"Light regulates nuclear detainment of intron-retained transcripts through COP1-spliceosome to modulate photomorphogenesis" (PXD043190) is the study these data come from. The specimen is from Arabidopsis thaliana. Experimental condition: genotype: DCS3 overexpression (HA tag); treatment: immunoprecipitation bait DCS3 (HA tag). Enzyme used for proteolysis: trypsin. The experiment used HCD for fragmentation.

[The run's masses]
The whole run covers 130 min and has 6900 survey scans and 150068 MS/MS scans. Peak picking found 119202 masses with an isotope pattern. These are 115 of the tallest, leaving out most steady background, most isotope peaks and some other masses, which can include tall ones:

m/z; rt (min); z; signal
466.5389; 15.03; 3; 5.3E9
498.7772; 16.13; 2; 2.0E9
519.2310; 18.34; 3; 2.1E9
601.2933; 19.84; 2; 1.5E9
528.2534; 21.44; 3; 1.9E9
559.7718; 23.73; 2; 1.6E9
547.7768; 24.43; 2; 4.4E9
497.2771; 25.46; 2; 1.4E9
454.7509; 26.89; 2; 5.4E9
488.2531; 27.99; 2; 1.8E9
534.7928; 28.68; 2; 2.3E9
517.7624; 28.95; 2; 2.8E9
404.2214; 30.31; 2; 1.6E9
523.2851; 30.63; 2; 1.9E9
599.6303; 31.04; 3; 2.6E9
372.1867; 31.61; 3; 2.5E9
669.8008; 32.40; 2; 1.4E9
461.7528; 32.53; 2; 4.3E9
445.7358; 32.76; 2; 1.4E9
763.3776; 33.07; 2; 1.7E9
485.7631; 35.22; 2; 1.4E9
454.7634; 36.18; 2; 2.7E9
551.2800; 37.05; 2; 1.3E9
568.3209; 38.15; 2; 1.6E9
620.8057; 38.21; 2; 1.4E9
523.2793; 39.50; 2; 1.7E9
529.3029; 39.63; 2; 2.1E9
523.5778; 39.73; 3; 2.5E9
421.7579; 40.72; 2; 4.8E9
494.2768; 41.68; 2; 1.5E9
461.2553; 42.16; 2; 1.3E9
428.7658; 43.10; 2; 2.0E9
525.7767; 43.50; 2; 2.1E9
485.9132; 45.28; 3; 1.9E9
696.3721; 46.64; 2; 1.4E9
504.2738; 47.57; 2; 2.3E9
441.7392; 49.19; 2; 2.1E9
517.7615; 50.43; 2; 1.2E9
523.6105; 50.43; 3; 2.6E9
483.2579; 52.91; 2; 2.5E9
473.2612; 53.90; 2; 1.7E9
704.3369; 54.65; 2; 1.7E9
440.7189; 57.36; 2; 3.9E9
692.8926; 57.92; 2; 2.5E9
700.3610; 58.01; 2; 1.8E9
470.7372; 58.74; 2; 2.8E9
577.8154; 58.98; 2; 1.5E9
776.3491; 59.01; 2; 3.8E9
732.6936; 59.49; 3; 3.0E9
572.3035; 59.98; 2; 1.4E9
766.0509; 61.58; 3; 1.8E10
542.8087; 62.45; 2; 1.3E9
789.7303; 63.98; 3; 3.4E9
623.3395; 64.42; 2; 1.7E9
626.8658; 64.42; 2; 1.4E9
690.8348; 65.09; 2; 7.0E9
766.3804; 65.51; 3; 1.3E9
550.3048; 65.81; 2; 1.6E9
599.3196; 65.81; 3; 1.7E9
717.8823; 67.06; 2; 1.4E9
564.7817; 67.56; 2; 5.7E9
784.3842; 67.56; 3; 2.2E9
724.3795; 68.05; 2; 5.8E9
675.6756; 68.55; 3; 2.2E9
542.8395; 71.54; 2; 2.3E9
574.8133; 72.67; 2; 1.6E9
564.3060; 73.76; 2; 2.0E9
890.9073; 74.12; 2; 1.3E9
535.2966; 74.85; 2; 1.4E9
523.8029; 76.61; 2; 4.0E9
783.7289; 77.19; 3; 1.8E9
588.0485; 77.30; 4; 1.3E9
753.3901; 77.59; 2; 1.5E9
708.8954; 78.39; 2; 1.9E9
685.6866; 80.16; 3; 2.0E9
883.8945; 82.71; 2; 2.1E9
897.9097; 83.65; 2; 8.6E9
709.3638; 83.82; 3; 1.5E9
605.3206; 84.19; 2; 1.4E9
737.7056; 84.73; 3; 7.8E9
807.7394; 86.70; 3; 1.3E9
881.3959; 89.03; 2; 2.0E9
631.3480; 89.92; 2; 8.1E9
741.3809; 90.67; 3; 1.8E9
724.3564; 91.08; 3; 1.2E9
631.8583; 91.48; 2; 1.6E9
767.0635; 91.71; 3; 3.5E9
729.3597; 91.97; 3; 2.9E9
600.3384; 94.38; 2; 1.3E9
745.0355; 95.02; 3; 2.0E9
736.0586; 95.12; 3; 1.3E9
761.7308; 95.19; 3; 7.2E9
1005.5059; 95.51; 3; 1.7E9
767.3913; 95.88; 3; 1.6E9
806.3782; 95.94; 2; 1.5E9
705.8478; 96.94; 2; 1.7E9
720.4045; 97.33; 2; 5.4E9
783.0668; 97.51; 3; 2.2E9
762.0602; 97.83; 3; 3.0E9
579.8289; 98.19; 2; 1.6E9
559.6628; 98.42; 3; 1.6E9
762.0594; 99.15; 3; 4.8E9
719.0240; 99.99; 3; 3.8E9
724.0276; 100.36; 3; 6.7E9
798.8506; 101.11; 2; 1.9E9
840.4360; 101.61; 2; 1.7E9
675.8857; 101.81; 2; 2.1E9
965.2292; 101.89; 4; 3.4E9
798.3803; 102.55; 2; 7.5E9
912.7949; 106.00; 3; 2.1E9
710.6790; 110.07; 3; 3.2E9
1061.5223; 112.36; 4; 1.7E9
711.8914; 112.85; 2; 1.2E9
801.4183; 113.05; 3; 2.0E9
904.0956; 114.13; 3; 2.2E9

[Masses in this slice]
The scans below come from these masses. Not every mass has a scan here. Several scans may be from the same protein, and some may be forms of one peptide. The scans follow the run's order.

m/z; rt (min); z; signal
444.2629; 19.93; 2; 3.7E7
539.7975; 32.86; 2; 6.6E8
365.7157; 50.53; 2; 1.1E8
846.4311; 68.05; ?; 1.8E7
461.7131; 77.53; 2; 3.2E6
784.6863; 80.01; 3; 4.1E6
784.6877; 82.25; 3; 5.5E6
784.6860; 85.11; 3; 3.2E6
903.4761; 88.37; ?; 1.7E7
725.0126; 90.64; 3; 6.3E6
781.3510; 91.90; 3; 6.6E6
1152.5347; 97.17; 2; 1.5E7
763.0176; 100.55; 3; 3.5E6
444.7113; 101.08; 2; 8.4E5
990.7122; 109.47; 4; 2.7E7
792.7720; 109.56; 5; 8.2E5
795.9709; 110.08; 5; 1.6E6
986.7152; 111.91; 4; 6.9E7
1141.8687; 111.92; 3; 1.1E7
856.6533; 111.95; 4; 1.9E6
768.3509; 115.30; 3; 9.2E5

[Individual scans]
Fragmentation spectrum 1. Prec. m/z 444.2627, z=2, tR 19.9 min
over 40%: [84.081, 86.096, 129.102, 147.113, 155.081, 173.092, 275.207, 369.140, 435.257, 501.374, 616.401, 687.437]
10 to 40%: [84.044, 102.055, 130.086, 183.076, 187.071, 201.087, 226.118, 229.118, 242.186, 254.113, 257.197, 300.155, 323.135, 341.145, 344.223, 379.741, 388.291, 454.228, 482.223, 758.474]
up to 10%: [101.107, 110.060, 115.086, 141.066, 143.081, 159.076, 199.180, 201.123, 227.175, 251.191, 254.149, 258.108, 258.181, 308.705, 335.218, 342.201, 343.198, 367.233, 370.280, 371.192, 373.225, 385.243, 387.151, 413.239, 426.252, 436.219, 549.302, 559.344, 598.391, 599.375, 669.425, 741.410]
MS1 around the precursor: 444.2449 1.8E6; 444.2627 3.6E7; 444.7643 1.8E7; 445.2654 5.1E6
Assigned peaks:
147.113: y(1)
275.207: y(2)
388.291: y(3)
501.374: y(4)
251.191: y(4)^2
616.401: y(5)
308.705: y(5)^2
687.437: y(6)
344.223: y(6)^2
758.474: y(7)
379.741: y(7)^2
201.087: b(2)
387.151: b(4)
741.410: b(7)
129.102: y(1)-18
130.086: y(1)-17
257.197: y(2)-18
258.181: y(2)-17
370.280: y(3)-18
598.391: y(5)-18
599.375: y(5)-17
669.425: y(6)-18
335.218: y(6)-18^2
183.076: b(2)-18
254.113: b(3)-18
369.140: b(4)-18
482.223: b(5)-18
102.055: a(1)
173.092: a(2)
435.257: precursor-18^2
115.086: internal AA-28
143.081: internal AA
159.076: internal AD-28
187.071: internal AD
199.180: internal LI-28
201.123: internal DL-28
227.175: internal LI
229.118: internal DL
242.186: internal IK
258.108: internal AAD
300.155: internal ADL
342.201: internal DLI
371.192: internal AADL
413.239: internal ADLI
84.044: imm. E-18
84.081: imm. K-17
86.096: imm. L/I
101.107: imm. K
ID: EAADLIKK (confidence 0.99)
Source protein: Ribulose bisphosphate carboxylase/oxygenase activase, chloroplastic (RCA, P10896)

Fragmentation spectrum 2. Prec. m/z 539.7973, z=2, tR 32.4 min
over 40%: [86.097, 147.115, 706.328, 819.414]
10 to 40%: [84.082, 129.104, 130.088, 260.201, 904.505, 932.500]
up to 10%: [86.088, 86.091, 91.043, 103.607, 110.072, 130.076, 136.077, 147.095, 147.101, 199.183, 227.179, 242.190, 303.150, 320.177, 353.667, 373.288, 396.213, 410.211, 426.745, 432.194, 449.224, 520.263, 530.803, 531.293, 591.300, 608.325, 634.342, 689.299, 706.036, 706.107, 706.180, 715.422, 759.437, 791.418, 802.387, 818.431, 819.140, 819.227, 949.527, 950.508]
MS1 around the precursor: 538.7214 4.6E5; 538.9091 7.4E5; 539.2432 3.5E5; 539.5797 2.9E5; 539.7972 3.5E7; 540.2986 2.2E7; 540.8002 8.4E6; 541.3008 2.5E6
Assigned peaks:
147.115: y(1)
260.201: y(2)
373.288: y(3)
759.437: y(7)
320.177: b(2)
449.224: b(3)
520.263: b(4)
591.300: b(5)
706.328: b(6)
353.667: b(6)^2
819.414: b(7)
410.211: b(7)^2
932.500: b(8)
129.104: y(1)-18
130.088: y(1)-17
242.190: y(2)-18
303.150: b(2)-17
432.194: b(3)-17
689.299: b(6)-17
802.387: b(7)-17
791.418: a(7)
904.505: a(8)
530.803: precursor-18^2
531.293: precursor-17^2
199.183: internal LI-28
227.179: internal LI
84.082: imm. K-17
86.097: imm. L/I
136.077: imm. Y
ID: YREAADLIK (confidence 0.99)
Source protein: Ribulose bisphosphate carboxylase/oxygenase activase, chloroplastic (RCA, P10896)

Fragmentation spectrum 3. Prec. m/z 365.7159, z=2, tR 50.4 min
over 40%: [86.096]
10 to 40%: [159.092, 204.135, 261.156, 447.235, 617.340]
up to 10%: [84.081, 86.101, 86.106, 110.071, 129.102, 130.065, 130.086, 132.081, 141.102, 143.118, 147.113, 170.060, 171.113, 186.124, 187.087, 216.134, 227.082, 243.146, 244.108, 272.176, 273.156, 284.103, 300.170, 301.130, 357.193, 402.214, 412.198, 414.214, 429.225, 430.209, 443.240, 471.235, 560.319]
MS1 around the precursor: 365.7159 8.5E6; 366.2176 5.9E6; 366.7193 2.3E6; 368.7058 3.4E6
Assigned peaks:
147.113: y(1)
204.135: y(2)
261.156: y(3)
447.235: y(4)
560.319: y(5)
617.340: y(6)
171.113: b(2)
129.102: y(1)-18
130.086: y(1)-17
186.124: y(2)-18
243.146: y(3)-18
429.225: y(4)-18
430.209: y(4)-17
143.118: a(2)
244.108: internal WG
272.176: internal IW-28
300.170: internal IW
301.130: internal WGG
357.193: internal GIW
414.214: internal GIWG
84.081: imm. K-17
86.096: imm. L/I
159.092: imm. W
ID: LGIWGGK (confidence 0.99)
Source protein: Ribulose bisphosphate carboxylase/oxygenase activase, chloroplastic (RCA, P10896)

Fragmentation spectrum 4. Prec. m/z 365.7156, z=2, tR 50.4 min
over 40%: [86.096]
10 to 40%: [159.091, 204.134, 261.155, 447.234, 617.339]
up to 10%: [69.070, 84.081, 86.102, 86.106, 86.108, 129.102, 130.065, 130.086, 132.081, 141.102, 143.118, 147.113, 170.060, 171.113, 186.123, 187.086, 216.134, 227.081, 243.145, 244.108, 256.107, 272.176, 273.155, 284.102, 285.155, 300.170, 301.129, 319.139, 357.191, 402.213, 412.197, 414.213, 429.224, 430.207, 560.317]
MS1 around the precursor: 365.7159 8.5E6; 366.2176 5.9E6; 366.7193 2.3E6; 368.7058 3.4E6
The same precursor as scan 3 and at about the same time. Recurring here: that scan's b(2), y(1), y(2), y(3), y(4), y(5) and y(6).
Assigned peaks:
147.113: y(1)
204.134: y(2)
261.155: y(3)
447.234: y(4)
560.317: y(5)
617.339: y(6)
171.113: b(2)
129.102: y(1)-18
130.086: y(1)-17
186.123: y(2)-18
243.145: y(3)-18
429.224: y(4)-18
430.207: y(4)-17
143.118: a(2)
244.108: internal WG
272.176: internal IW-28
300.170: internal IW
301.129: internal WGG
357.191: internal GIW
414.213: internal GIWG
84.081: imm. K-17
86.096: imm. L/I
159.091: imm. W
ID: LGIWGGK (confidence 0.99)
Source protein: Ribulose bisphosphate carboxylase/oxygenase activase, chloroplastic (RCA, P10896)

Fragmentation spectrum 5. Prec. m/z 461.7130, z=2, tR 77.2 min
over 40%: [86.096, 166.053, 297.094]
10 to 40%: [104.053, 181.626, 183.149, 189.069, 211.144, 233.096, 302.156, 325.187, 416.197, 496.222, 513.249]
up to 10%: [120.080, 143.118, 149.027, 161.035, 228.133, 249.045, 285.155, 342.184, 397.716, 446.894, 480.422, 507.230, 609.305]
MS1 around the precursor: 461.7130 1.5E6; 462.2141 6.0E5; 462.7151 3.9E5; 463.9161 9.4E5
Assigned peaks:
166.053: y(1)
297.094: y(2)
507.230: y(4)
189.069: b(2)
302.156: b(3)
416.197: b(4)
513.249: b(5)
233.096: y(2)-64
496.222: b(5)-17
609.305: b(6)-17
183.149: internal PI-28
211.144: internal PI
228.133: internal IN
285.155: internal GIN
325.187: internal INP
342.184: internal PIM
86.096: imm. L/I
104.053: imm. M
ID: MGINPIMM[+15.9949] (confidence 0.98)
Source protein: Ribulose bisphosphate carboxylase/oxygenase activase, chloroplastic (RCA, P10896)

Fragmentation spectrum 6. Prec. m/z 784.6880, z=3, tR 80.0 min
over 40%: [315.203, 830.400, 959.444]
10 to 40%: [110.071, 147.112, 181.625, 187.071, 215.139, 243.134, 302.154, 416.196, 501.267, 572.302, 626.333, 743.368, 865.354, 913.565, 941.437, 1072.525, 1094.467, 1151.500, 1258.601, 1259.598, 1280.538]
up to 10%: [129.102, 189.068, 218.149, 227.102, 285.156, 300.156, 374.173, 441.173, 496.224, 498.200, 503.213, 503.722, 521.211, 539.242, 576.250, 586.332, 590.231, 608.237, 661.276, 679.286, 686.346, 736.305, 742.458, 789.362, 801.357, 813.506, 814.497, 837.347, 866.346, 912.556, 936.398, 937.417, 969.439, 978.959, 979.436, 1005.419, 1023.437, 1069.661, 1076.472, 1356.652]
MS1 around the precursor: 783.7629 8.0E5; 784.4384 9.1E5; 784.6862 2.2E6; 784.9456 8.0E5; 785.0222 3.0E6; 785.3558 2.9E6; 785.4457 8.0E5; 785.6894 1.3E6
Compared with scan 5, the neutral mass is about 1429.63 Da heavier. Shared peaks include that scan's b(2), b(3) and b(4).
Assigned peaks:
147.112: y(1)
218.149: y(2)
315.203: y(3)
501.267: y(5)
572.302: y(6)
686.346: y(7)
743.368: y(8)
830.400: y(9)
959.444: y(10)
1072.525: y(11)
1258.601: y(13)
189.068: b(2)
302.154: b(3)
416.196: b(4)
626.333: b(6)
789.362: b(7)
936.398: b(8)
1023.437: b(9)
1094.467: b(10)
1151.500: b(11)
1280.538: b(12)
129.102: y(1)-18
941.437: y(10)-18
496.224: b(5)-17
1005.419: b(9)-18
187.071: internal GE
215.139: internal EL-28
227.102: internal EP
243.134: internal EL
285.156: internal GIN
300.156: internal GEL
374.173: internal PIM[+31.9898]
521.211: internal PIM[+31.9898]M[+15.9949]
1259.598: y(13) M+1
ID: MGINPIM[+31.9898]M[+15.9949]SAGELESGNAGEPAK (confidence 0.90)
Source protein: Ribulose bisphosphate carboxylase/oxygenase activase, chloroplastic (RCA, P10896)

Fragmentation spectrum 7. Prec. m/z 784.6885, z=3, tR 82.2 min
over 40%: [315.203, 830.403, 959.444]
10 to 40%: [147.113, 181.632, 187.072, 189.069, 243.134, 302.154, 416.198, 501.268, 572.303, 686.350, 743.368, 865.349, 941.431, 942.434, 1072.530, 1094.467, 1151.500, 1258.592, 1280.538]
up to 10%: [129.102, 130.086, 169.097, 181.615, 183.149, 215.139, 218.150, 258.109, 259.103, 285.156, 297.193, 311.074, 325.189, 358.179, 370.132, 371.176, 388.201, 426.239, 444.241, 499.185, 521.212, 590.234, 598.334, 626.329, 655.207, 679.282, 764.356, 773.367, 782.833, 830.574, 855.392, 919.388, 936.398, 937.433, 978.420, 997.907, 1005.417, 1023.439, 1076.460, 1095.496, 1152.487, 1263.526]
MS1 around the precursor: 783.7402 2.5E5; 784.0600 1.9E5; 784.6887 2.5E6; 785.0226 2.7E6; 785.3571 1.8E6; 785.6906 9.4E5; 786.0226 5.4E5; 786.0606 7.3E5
The same precursor as scan 6, but 2 min later. A modification may sit on another residue here, which would move the fragments between the two sites. Recurring here: scan 6's y(5), y(6), y(7), y(8), y(9), y(10), y(11) and y(13).
Assigned peaks:
147.113: y(1)
218.150: y(2)
315.203: y(3)
444.241: y(4)
501.268: y(5)
572.303: y(6)
686.350: y(7)
743.368: y(8)
830.403: y(9)
959.444: y(10)
1072.530: y(11)
1258.592: y(13)
189.069: b(2)
302.154: b(3)
416.198: b(4)
626.329: b(6)
773.367: b(7)
936.398: b(8)
1023.439: b(9)
1094.467: b(10)
1151.500: b(11)
1280.538: b(12)
129.102: y(1)-18
130.086: y(1)-17
297.193: y(3)-18
426.239: y(4)-18
941.431: y(10)-18
1005.417: b(9)-18
1076.460: b(10)-18
388.201: a(4)
598.334: a(6)
169.097: internal PA
187.072: internal GE
215.139: internal EL-28
243.134: internal EL
258.109: internal AGE
259.103: internal SGN
285.156: internal GIN
311.074: internal M[+15.9949]M[+31.9898]
325.189: internal INP
358.179: internal PIM[+15.9949]
521.212: internal PIM[+15.9949]M[+31.9898]
679.282: internal PIM[+15.9949]M[+31.9898]SA
942.434: y(10)-18 M+1
ID: MGINPIM[+15.9949]M[+31.9898]SAGELESGNAGEPAK (confidence 0.90)
Source protein: Ribulose bisphosphate carboxylase/oxygenase activase, chloroplastic (RCA, P10896)

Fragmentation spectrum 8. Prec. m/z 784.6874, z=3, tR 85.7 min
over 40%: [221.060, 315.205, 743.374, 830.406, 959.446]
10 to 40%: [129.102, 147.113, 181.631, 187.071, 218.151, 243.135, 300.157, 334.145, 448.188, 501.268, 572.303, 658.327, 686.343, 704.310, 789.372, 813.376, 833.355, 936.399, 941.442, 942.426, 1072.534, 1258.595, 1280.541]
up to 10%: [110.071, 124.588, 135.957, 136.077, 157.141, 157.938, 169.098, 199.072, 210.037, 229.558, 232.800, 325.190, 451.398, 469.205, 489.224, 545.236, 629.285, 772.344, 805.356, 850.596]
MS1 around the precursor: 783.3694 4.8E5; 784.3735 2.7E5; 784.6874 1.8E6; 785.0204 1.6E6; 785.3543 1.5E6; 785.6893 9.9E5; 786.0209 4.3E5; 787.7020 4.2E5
The same precursor as scan 6, but 6 min later. A modification may sit on another residue here, which would move the fragments between the two sites. The peaks in common include scan 6's y(5), y(6), y(7), y(8), y(9), y(10), y(11) and y(13).
Assigned peaks:
147.113: y(1)
218.151: y(2)
315.205: y(3)
501.268: y(5)
572.303: y(6)
686.343: y(7)
743.374: y(8)
830.406: y(9)
959.446: y(10)
1072.534: y(11)
1258.595: y(13)
221.060: b(2)
334.145: b(3)
448.188: b(4)
545.236: b(5)
658.327: b(6)
789.372: b(7)
936.399: b(8)
1280.541: b(12)
129.102: y(1)-18
813.376: y(9)-17
941.442: y(10)-18
942.426: y(10)-17
772.344: b(7)-17
169.098: internal PA
187.071: internal GE
243.135: internal EL
300.157: internal GEL
325.190: internal INP
489.224: internal PIMM[+15.9949]
ID: M[+31.9898]GINPIMM[+15.9949]SAGELESGNAGEPAK (confidence 0.70); else M[+31.9898]GINPIM[+15.9949]MSAGELESGNAGEPAK (confidence 0.20)
These differ only in where the modification sits.
Source protein: Ribulose bisphosphate carboxylase/oxygenase activase, chloroplastic (RCA, P10896)

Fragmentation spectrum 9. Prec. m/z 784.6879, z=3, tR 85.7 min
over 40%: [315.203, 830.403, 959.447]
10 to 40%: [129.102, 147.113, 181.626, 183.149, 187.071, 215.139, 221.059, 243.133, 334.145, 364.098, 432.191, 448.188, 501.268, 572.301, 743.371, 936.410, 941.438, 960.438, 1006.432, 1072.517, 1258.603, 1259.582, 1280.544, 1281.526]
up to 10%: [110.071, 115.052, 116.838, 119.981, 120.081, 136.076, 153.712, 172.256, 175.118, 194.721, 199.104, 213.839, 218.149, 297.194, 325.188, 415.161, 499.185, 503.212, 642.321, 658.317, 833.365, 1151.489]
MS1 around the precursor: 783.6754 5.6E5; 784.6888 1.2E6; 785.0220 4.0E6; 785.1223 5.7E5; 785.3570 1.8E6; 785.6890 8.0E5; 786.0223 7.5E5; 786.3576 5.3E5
The same precursor as scan 6, but 6 min later. A modification may sit on another residue here, which would move the fragments between the two sites. Shared peaks include that scan's y(3), y(5), y(6), y(8), y(9), y(10), y(11) and y(13).
Assigned peaks:
147.113: y(1)
218.149: y(2)
315.203: y(3)
501.268: y(5)
572.301: y(6)
743.371: y(8)
830.403: y(9)
959.447: y(10)
1072.517: y(11)
1258.603: y(13)
221.059: b(2)
334.145: b(3)
448.188: b(4)
658.317: b(6)
936.410: b(8)
1151.489: b(11)
1280.544: b(12)
129.102: y(1)-18
297.194: y(3)-18
941.438: y(10)-18
187.071: internal GE
215.139: internal EL-28
243.133: internal EL
325.188: internal INP
ID: M[+31.9898]GINPIMM[+15.9949]SAGELESGNAGEPAK (confidence 0.50); else M[+31.9898]GINPIM[+15.9949]MSAGELESGNAGEPAK (confidence 0.40)
These differ only in where the modification sits.
Source protein: Ribulose bisphosphate carboxylase/oxygenase activase, chloroplastic (RCA, P10896)

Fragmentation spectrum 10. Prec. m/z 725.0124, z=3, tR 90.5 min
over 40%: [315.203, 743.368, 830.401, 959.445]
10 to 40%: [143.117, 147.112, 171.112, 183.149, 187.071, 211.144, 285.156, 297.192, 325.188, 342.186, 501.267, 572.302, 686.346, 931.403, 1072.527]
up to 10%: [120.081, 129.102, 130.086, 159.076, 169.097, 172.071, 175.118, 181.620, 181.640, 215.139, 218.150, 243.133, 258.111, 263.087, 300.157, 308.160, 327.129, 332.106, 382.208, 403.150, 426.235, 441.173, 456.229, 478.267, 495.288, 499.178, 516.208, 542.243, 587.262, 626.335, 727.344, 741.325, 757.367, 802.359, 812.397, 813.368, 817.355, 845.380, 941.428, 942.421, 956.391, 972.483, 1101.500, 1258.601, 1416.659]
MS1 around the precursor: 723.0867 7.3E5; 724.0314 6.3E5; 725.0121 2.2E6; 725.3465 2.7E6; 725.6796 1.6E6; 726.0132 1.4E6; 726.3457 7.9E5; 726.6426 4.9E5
Against scan 6, the neutral mass is about 179.03 Da lighter. Shared peaks include scan 6's y(5), y(6), y(7), y(8), y(9), y(10), y(11) and y(13). Shifted by that mass: scan 6's b(8) to 757.367 (b(7) here), b(12) to 1101.500 (b(11) here).
Assigned peaks:
147.112: y(1)
218.150: y(2)
315.203: y(3)
501.267: y(5)
572.302: y(6)
686.346: y(7)
743.368: y(8)
830.401: y(9)
959.445: y(10)
1072.527: y(11)
1258.601: y(13)
1416.659: y(15)
171.112: b(2)
285.156: b(3)
382.208: b(4)
495.288: b(5)
626.335: b(6)
757.367: b(7)
1101.500: b(11)
129.102: y(1)-18
130.086: y(1)-17
297.192: y(3)-18
426.235: y(4)-18
812.397: y(9)-18
813.368: y(9)-17
941.428: y(10)-18
942.421: y(10)-17
478.267: b(5)-17
143.117: a(2)
159.076: internal SA
169.097: internal PA
172.071: internal GN
183.149: internal PI-28
187.071: internal GE
211.144: internal PI
215.139: internal EL-28
243.133: internal EL
258.111: internal AGE
263.087: internal MM
300.157: internal GEL
325.188: internal INP
342.186: internal PIM
456.229: internal NPIM
ID: GINPIMMSAGELESGNAGEPAK (confidence 0.99)
Source protein: Ribulose bisphosphate carboxylase/oxygenase activase, chloroplastic (RCA, P10896)

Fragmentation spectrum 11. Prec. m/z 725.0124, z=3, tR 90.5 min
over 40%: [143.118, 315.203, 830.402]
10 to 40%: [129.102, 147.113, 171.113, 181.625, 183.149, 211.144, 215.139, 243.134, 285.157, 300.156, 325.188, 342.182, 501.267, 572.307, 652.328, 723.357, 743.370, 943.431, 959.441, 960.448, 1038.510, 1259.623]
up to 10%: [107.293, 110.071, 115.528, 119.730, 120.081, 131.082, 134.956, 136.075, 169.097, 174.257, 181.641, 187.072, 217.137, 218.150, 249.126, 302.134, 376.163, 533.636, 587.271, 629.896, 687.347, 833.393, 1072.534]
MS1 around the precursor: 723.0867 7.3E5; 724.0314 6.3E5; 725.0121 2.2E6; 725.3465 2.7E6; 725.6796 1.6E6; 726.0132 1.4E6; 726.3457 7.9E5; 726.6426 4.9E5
Same precursor as scan 10 and at about the same time. The peaks in common include that scan's y(2), y(3), y(5), y(6), y(8), y(9), y(10) and y(11).
Assigned peaks:
147.113: y(1)
218.150: y(2)
315.203: y(3)
501.267: y(5)
572.307: y(6)
743.370: y(8)
830.402: y(9)
959.441: y(10)
1072.534: y(11)
171.113: b(2)
285.157: b(3)
129.102: y(1)-18
143.118: a(2)
169.097: internal PA
183.149: internal PI-28
187.072: internal GE
211.144: internal PI
215.139: internal EL-28
243.134: internal EL
300.156: internal GEL
325.188: internal INP
342.182: internal PIM
960.448: y(10) M+1
ID: GINPIMMSAGELESGNAGEPAK (confidence 0.99)
Source protein: Ribulose bisphosphate carboxylase/oxygenase activase, chloroplastic (RCA, P10896)

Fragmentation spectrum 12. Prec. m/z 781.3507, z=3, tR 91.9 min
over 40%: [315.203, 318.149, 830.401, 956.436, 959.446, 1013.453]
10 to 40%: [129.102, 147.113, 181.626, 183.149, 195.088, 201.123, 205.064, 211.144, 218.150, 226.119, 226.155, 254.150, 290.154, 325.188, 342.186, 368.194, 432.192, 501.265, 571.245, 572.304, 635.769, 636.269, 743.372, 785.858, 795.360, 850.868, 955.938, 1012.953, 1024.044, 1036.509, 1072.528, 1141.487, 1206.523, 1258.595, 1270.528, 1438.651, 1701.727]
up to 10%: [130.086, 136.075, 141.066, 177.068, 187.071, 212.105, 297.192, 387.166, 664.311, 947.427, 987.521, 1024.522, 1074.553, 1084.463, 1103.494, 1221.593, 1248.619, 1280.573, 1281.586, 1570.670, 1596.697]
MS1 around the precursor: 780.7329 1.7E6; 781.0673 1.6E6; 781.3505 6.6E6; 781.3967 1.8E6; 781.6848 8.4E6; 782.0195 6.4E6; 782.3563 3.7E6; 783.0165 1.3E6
Assigned peaks: no ion series assigned
ID: no confident match

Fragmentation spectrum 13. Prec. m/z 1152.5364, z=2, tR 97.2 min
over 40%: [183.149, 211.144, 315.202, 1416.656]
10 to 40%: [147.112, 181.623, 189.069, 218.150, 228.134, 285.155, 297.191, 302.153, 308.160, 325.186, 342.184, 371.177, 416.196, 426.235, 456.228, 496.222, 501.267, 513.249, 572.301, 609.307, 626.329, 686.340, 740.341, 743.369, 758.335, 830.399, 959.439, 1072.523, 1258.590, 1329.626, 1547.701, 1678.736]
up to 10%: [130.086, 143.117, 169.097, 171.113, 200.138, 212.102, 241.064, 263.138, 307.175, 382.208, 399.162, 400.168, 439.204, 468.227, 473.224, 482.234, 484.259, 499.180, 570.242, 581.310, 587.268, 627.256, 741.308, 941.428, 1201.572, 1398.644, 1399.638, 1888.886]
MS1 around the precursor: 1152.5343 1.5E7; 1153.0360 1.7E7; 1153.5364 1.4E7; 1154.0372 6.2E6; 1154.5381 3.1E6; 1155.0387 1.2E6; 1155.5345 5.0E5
Relative to scan 10, this peptide measures about 131.04 Da heavier. Shared peaks include that scan's y(6), y(7), y(8), y(9), y(10), y(11), y(13) and y(15). Shifted by that mass: scan 10's b(2) to 302.153 (b(3) here), b(3) to 416.196 (b(4) here), b(4) to 513.249 (b(5) here), b(5) to 626.329 (b(6) here).
Assigned peaks:
147.112: y(1)
218.150: y(2)
315.202: y(3)
501.267: y(5)
572.301: y(6)
686.340: y(7)
743.369: y(8)
830.399: y(9)
959.439: y(10)
1072.523: y(11)
1201.572: y(12)
1258.590: y(13)
1329.626: y(14)
1416.656: y(15)
1547.701: y(16)
1678.736: y(17)
1888.886: y(19)
189.069: b(2)
302.153: b(3)
416.196: b(4)
513.249: b(5)
626.329: b(6)
130.086: y(1)-17
200.138: y(2)-18
297.191: y(3)-18
426.235: y(4)-18
941.428: y(10)-18
1398.644: y(15)-18
1399.638: y(15)-17
496.222: b(5)-17
609.307: b(6)-17
740.341: b(7)-17
143.117: internal GI-28
169.097: internal PA
171.113: internal GI
183.149: internal PI-28
211.144: internal PI
212.102: internal NP
228.134: internal IN
285.155: internal GIN
325.186: internal INP
342.184: internal PIM
382.208: internal GINP
456.228: internal NPIM
473.224: internal PIMM
ID: MGINPIMMSAGELESGNAGEPAK (confidence 0.99)
Source protein: Ribulose bisphosphate carboxylase/oxygenase activase, chloroplastic (RCA, P10896)

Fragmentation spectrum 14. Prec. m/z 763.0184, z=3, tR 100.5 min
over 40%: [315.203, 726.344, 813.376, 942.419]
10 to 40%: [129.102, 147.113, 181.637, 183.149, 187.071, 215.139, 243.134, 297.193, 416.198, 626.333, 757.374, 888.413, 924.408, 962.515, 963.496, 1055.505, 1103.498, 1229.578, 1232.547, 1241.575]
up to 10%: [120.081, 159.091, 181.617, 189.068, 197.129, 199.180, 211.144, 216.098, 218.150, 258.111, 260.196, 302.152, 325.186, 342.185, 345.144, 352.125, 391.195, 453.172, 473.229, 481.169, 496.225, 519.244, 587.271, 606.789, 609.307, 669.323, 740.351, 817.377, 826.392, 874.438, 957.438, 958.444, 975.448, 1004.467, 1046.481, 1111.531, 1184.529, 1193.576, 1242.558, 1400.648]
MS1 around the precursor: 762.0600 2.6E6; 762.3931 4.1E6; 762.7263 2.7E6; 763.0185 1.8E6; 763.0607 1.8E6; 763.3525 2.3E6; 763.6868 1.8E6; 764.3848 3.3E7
Against scan 13, this peptide measures about 17.02 Da lighter. The peaks in common include scan 13's b(2), b(3), b(4), b(6), y(1), y(2) and y(3). Moved by the same mass: that scan's y(7) to 669.323, y(8) to 726.344, y(9) to 813.376, y(10) to 942.419, y(11) to 1055.505.
Assigned peaks:
147.113: y(1)
218.150: y(2)
315.203: y(3)
669.323: y(7)
726.344: y(8)
813.376: y(9)
942.419: y(10)
1055.505: y(11)
1184.529: y(12)
1241.575: y(13)
189.068: b(2)
302.152: b(3)
416.198: b(4)
626.333: b(6)
757.374: b(7)
888.413: b(8)
975.448: b(9)
1046.481: b(10)
1103.498: b(11)
1232.547: b(12)
129.102: y(1)-18
297.193: y(3)-18
924.408: y(10)-18
519.244: y(11)-18^2
496.225: b(5)-17
609.307: b(6)-17
740.351: b(7)-17
957.438: b(9)-18
183.149: internal PI-28
187.071: internal GE
211.144: internal PI
215.139: internal EL-28
216.098: internal SAG
243.134: internal EL
258.111: internal AGE
325.186: internal INP
342.185: internal PIM
345.144: internal SAGE
473.229: internal PIMM
958.444: b(9)-18 M+1
ID: MGINPIMMSAGELESGN[-17.0265]AGEPAK (confidence 0.70)
Source protein: Ribulose bisphosphate carboxylase/oxygenase activase, chloroplastic (RCA, P10896), if the peptide is right

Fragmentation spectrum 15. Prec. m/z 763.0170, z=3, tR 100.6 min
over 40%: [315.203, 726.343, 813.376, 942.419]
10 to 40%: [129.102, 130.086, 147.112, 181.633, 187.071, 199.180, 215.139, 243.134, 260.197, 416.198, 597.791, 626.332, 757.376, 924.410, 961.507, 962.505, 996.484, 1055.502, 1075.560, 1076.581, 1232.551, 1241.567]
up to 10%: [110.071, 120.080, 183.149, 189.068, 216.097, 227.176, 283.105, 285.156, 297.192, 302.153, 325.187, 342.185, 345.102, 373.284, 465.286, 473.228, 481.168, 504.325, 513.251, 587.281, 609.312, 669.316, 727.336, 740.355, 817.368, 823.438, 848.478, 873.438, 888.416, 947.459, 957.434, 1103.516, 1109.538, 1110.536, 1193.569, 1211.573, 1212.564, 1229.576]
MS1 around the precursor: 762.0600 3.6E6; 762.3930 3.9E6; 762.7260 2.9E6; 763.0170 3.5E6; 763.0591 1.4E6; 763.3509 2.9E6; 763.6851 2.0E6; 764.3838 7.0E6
Compared with scan 13, the neutral mass is about 17.03 Da lighter. Shared peaks include scan 13's b(2), b(3), b(4), b(5), b(6), y(1) and y(3). Shifted by that mass: scan 13's y(7) to 669.316, y(8) to 726.343, y(9) to 813.376, y(10) to 942.419, y(11) to 1055.502.
Assigned peaks:
147.112: y(1)
315.203: y(3)
669.316: y(7)
726.343: y(8)
813.376: y(9)
942.419: y(10)
1055.502: y(11)
1241.567: y(13)
189.068: b(2)
302.153: b(3)
416.198: b(4)
513.251: b(5)
626.332: b(6)
757.376: b(7)
888.416: b(8)
1103.516: b(11)
1232.551: b(12)
129.102: y(1)-18
130.086: y(1)-17
297.192: y(3)-18
924.410: y(10)-18
609.312: b(6)-17
740.355: b(7)-17
957.434: b(9)-18
187.071: internal GE
215.139: internal EL-28
216.097: internal SAG
243.134: internal EL
283.105: internal GN[-17.0265]AG
285.156: internal GIN
325.187: internal INP
342.185: internal PIM
473.228: internal PIMM
ID: MGINPIMMSAGELESGN[-17.0265]AGEPAK (confidence 0.70)
Source protein: Ribulose bisphosphate carboxylase/oxygenase activase, chloroplastic (RCA, P10896), if the peptide is right

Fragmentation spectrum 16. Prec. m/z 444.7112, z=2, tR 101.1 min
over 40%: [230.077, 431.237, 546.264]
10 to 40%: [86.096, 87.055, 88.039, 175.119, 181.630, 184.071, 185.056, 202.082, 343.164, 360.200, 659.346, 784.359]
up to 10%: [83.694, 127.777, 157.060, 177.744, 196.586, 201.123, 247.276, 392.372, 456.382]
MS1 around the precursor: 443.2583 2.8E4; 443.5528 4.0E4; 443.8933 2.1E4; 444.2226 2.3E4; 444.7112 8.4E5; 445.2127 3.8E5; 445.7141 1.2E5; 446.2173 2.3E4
Assigned peaks:
175.119: y(1)
360.200: y(4)
431.237: y(5)
546.264: y(6)
659.346: y(7)
230.077: b(2)
343.164: b(3)
87.055: a(1)
202.082: a(2)
86.096: imm. L/I
88.039: imm. D
ID: NDLDAGAGR (confidence 0.99)
Source protein: Ribulose bisphosphate carboxylase/oxygenase activase, chloroplastic (RCA, P10896)

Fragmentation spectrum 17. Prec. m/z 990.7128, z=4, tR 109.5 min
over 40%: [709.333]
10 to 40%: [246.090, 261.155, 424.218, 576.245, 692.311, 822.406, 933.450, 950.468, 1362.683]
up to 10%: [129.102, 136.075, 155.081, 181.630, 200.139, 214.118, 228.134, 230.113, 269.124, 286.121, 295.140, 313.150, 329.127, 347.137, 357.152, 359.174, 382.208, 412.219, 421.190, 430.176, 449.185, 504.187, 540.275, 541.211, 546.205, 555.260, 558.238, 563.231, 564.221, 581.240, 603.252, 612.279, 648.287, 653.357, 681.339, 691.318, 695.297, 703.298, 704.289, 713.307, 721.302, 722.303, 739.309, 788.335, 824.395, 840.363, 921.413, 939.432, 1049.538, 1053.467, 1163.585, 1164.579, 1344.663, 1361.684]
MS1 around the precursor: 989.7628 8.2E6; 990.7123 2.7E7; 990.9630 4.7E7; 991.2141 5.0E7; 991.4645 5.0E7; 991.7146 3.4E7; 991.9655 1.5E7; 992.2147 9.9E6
Assigned peaks:
261.155: y(2)
424.218: y(3)
555.260: y(4)
612.279: y(5)
709.333: y(6)
822.406: y(7)
950.468: y(8)
1049.538: y(9)
1163.585: y(10)
1361.684: y(12)
681.339: y(12)^2
246.090: b(3)
347.137: b(4)
576.245: b(6)
739.309: b(7)
840.363: b(8)
939.432: b(9)
1053.467: b(10)
129.102: y(1)-18
692.311: y(6)-17
933.450: y(8)-17
1344.663: y(12)-17
329.127: b(4)-18
430.176: b(5)-18
558.238: b(6)-18
721.302: b(7)-18
921.413: b(9)-18
155.081: internal PG
200.139: internal NI-28
214.118: internal VN
228.134: internal NI
230.113: internal TQ
286.121: internal PGM
295.140: internal NPT-18
313.150: internal NPT
357.152: internal NNQ
359.174: internal LMN
412.219: internal PTNV
449.185: internal PGMY
504.187: internal NNQM[+15.9949]
540.275: internal PTNVQ
653.357: internal PTNVQL
136.075: imm. Y
1164.579: y(10) M+1
1362.683: y(12) M+1
ID: MGGTTQYTVNNQM[+15.9949]VNATLMNIADNPTNVQLPGMYNK (confidence 0.45); else MGGTTQYTVNNQMVNATLM[+15.9949]NIADNPTNVQLPGMYNK (confidence 0.45)
These differ only in where the modification sits.
Source protein: Ribulose bisphosphate carboxylase/oxygenase activase, chloroplastic (RCA, P10896)

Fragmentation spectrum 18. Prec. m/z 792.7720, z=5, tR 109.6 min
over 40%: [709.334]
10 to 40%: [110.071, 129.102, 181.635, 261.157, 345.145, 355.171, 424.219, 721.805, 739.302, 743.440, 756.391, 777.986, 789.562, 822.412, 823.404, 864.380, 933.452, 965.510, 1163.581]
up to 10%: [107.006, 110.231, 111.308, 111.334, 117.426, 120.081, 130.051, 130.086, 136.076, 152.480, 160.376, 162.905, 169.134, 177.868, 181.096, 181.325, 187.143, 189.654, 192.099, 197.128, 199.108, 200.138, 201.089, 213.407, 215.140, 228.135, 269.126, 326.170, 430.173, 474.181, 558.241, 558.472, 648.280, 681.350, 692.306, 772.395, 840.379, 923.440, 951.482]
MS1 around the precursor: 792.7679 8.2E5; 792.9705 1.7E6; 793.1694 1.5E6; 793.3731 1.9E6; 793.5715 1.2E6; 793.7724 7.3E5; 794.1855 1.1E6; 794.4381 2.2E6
Assigned peaks:
261.157: y(2)
424.219: y(3)
709.334: y(6)
355.171: y(6)^2
822.412: y(7)
1163.581: y(10)
681.350: y(12)^2
739.302: b(7)
129.102: y(1)-18
130.086: y(1)-17
692.306: y(6)-17
933.452: y(8)-17
430.173: b(5)-18
558.241: b(6)-18
136.076: imm. Y
ID: MGGTTQYTVNNQM[+15.9949]VNATLMNIADNPTNVQLPGMYNK (confidence 0.55); else MGGTTQYTVNNQMVNATLM[+15.9949]NIADNPTNVQLPGMYNK (confidence 0.05)
These differ only in where the modification sits.
Source protein: Ribulose bisphosphate carboxylase/oxygenase activase, chloroplastic (RCA, P10896), if the peptide is right

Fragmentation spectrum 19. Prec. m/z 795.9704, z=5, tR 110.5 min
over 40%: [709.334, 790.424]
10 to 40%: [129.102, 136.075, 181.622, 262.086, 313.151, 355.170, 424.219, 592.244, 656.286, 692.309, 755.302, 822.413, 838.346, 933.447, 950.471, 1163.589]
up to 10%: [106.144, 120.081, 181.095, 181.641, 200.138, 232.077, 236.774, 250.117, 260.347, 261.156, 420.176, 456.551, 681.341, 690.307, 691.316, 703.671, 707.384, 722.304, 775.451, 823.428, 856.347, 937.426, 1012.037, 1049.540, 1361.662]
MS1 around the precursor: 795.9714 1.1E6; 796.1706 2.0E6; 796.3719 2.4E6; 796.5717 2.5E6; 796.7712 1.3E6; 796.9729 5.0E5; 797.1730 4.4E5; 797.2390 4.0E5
Assigned peaks:
261.156: y(2)
424.219: y(3)
709.334: y(6)
355.170: y(6)^2
822.413: y(7)
950.471: y(8)
1049.540: y(9)
1163.589: y(10)
1361.662: y(12)
681.341: y(12)^2
262.086: b(3)
592.244: b(6)
755.302: b(7)
856.347: b(8)
129.102: y(1)-18
692.309: y(6)-17
933.447: y(8)-17
838.346: b(8)-18
937.426: b(9)-18
313.151: internal NPT
136.075: imm. Y
ID: M[+15.9949]GGTTQYTVNNQMVNATLM[+15.9949]NIADNPTNVQLPGMYNK (confidence 0.50); else M[+15.9949]GGTTQYTVNNQM[+15.9949]VNATLMNIADNPTNVQLPGMYNK (confidence 0.40)
These differ only in where the modification sits.
Source protein: Ribulose bisphosphate carboxylase/oxygenase activase, chloroplastic (RCA, P10896)

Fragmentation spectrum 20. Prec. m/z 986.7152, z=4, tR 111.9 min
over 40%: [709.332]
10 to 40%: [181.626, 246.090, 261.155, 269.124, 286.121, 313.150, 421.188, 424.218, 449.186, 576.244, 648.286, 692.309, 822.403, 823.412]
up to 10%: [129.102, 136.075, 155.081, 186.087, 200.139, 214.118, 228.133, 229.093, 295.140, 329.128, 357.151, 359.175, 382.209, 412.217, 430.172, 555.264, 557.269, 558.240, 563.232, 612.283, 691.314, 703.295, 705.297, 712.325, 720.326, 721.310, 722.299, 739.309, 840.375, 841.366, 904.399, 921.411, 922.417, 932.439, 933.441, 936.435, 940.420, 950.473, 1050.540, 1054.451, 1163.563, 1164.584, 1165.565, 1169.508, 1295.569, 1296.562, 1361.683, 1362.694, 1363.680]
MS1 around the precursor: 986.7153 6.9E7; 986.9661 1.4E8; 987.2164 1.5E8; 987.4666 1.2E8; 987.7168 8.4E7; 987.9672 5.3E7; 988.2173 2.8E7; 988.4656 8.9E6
Assigned peaks:
261.155: y(2)
424.218: y(3)
555.264: y(4)
612.283: y(5)
709.332: y(6)
950.473: y(8)
1361.683: y(12)
246.090: b(3)
576.244: b(6)
739.309: b(7)
1295.569: b(12)
129.102: y(1)-18
692.309: y(6)-17
933.441: y(8)-17
329.128: b(4)-18
430.172: b(5)-18
558.240: b(6)-18
921.411: b(9)-18
155.081: internal PG
186.087: internal NA
200.139: internal NI-28
214.118: internal VN
228.133: internal NI
229.093: internal NN
286.121: internal PGM
295.140: internal NPT-18
313.150: internal NPT
357.151: internal NNQ
359.175: internal QMV
412.217: internal PTNV
449.186: internal PGMY
136.075: imm. Y
1296.562: b(12) M+1
1362.694: y(12) M+1
ID: MGGTTQYTVNNQMVNATLMNIADNPTNVQLPGMYNK (confidence 0.90)
Source protein: Ribulose bisphosphate carboxylase/oxygenase activase, chloroplastic (RCA, P10896)

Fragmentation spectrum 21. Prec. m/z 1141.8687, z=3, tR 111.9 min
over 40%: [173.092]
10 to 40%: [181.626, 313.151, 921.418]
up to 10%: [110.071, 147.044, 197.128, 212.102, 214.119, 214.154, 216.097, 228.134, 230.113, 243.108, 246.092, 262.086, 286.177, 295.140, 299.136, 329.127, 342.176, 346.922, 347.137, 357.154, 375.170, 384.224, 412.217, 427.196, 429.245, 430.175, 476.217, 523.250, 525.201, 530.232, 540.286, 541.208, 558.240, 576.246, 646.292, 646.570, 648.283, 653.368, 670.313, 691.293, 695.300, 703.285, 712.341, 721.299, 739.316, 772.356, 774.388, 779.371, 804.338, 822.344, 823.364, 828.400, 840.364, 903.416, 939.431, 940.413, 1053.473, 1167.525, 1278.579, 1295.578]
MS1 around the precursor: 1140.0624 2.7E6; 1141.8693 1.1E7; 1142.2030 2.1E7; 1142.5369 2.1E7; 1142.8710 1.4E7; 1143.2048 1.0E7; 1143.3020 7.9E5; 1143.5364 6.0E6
Compared with scan 20, this peptide measures about 520.25 Da lighter. Recurring here: scan 20's b(3), b(6), b(7) and b(12).
Assigned peaks:
173.092: y(2)
286.177: y(3)
246.092: b(3)
347.137: b(4)
576.246: b(6)
739.316: b(7)
840.364: b(8)
939.431: b(9)
1053.473: b(10)
1167.525: b(11)
1295.578: b(12)
329.127: b(4)-18
430.175: b(5)-18
558.240: b(6)-18
721.299: b(7)-18
822.344: b(8)-18
921.418: b(9)-18
212.102: internal NP
214.119: internal VN
216.097: internal TN
228.134: internal NI
230.113: internal TQ
243.108: internal NQ
262.086: internal M[+15.9949]N
295.140: internal NPT-18
313.151: internal NPT
342.176: internal NVQ
357.154: internal NNQ
375.170: internal LM[+15.9949]N
427.196: internal NPTN
476.217: internal TLM[+15.9949]N
653.368: internal PTNVQL
ID: MGGTTQYTVNNQMVNATLM[+15.9949]NIADNPTNVQLPG (confidence 0.55); else MGGTTQYTVNNQM[+15.9949]VNATLMNIADNPTNVQLPG (confidence 0.35)
These differ only in where the modification sits.
Source protein: Ribulose bisphosphate carboxylase/oxygenase activase, chloroplastic (RCA, P10896)

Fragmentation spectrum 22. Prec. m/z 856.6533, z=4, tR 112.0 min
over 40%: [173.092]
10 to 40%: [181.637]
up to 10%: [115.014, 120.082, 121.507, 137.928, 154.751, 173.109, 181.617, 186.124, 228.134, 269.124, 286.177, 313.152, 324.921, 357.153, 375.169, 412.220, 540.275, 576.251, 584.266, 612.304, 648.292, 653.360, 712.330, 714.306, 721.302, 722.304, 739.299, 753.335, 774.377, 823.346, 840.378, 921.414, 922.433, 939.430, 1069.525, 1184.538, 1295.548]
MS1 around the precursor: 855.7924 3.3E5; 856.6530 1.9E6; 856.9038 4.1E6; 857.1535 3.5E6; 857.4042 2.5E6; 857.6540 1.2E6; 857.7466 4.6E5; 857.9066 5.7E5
Assigned peaks:
173.092: y(2)
286.177: y(3)
576.251: b(6)
739.299: b(7)
939.430: b(9)
1295.548: b(12)
721.302: b(7)-18
921.414: b(9)-18
228.134: internal NI
313.152: internal NPT
357.153: internal NNQ
375.169: internal LM[+15.9949]N
412.220: internal PTNV
540.275: internal PTNVQ
653.360: internal PTNVQL
ID: MGGTTQYTVNNQMVNATLM[+15.9949]NIADNPTNVQLPG (confidence 0.30); else MGGTTQYTVNNQM[+15.9949]VNATLMNIADNPTNVQLPG (confidence 0.25)
These differ only in where the modification sits.
Source protein: Ribulose bisphosphate carboxylase/oxygenase activase, chloroplastic (RCA, P10896), if the peptide is right

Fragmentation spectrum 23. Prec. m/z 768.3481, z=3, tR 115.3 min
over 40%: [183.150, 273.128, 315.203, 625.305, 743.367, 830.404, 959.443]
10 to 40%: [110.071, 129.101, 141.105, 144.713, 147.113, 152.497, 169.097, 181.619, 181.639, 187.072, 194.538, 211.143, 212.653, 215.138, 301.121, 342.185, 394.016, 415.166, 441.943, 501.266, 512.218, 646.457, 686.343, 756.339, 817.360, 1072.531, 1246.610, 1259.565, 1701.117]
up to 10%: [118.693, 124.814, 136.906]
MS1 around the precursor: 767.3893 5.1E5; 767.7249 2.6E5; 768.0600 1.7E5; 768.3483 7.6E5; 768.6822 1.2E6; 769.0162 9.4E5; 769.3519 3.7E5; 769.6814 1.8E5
Assigned peaks:
147.113: y(1)
315.203: y(3)
501.266: y(5)
686.343: y(7)
743.367: y(8)
830.404: y(9)
959.443: y(10)
1072.531: y(11)
415.166: b(4)
512.218: b(5)
625.305: b(6)
756.339: b(7)
129.101: y(1)-18
169.097: internal PA
183.150: internal PI-28
187.072: internal GE
211.143: internal PI
342.185: internal PIM
ID: M[+15.9949]GIN[-17.0265]PIMMSAGELESGNAGEPAK (confidence 0.45)
Source protein: Ribulose bisphosphate carboxylase/oxygenase activase, chloroplastic (RCA, P10896), if the peptide is right

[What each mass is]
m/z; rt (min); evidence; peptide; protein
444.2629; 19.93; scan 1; EAADLIKK; RCA
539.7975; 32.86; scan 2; YREAADLIK; RCA
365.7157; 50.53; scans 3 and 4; LGIWGGK; RCA
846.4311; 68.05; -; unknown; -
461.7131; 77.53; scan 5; MGINPIMM[+15.9949]; RCA
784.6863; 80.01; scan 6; MGINPIM[+31.9898]M[+15.9949]SAGELESGNAGEPAK; RCA
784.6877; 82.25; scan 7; MGINPIM[+15.9949]M[+31.9898]SAGELESGNAGEPAK; RCA
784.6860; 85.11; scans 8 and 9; M[+31.9898]GINPIMM[+15.9949]SAGELESGNAGEPAK (site uncertain); RCA
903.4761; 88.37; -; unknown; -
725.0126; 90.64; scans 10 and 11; GINPIMMSAGELESGNAGEPAK; RCA
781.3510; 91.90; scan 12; unknown; -
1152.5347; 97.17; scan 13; MGINPIMMSAGELESGNAGEPAK; RCA
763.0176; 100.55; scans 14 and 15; MGINPIMMSAGELESGN[-17.0265]AGEPAK (uncertain); RCA, if the peptide is right
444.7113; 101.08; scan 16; NDLDAGAGR; RCA
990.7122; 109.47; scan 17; MGGTTQYTVNNQM[+15.9949]VNATLMNIADNPTNVQLPGMYNK (site uncertain); RCA
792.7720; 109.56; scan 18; MGGTTQYTVNNQM[+15.9949]VNATLMNIADNPTNVQLPGMYNK (uncertain); RCA, if the peptide is right
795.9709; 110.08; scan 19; M[+15.9949]GGTTQYTVNNQMVNATLM[+15.9949]NIADNPTNVQLPGMYNK (site uncertain); RCA
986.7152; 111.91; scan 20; MGGTTQYTVNNQMVNATLMNIADNPTNVQLPGMYNK; RCA
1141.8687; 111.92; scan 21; MGGTTQYTVNNQMVNATLM[+15.9949]NIADNPTNVQLPG (site uncertain); RCA
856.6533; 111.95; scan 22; MGGTTQYTVNNQMVNATLM[+15.9949]NIADNPTNVQLPG (only a guess); RCA, if the peptide is right
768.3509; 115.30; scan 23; M[+15.9949]GIN[-17.0265]PIMMSAGELESGNAGEPAK (only a guess); RCA, if the peptide is right

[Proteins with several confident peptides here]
- Scans 1, 2, 3, 4, 5, 6, 7, 8, 9, 10, 11, 13, 16, 17, 19, 20 and 21: 9 peptides of Ribulose bisphosphate carboxylase/oxygenase activase, chloroplastic (RCA, P10896). These scans cover residues 161-167, 182-204, 210-219 and 228-272 of its 474 residues. Scans 14, 15, 18, 22 and 23 may belong here too.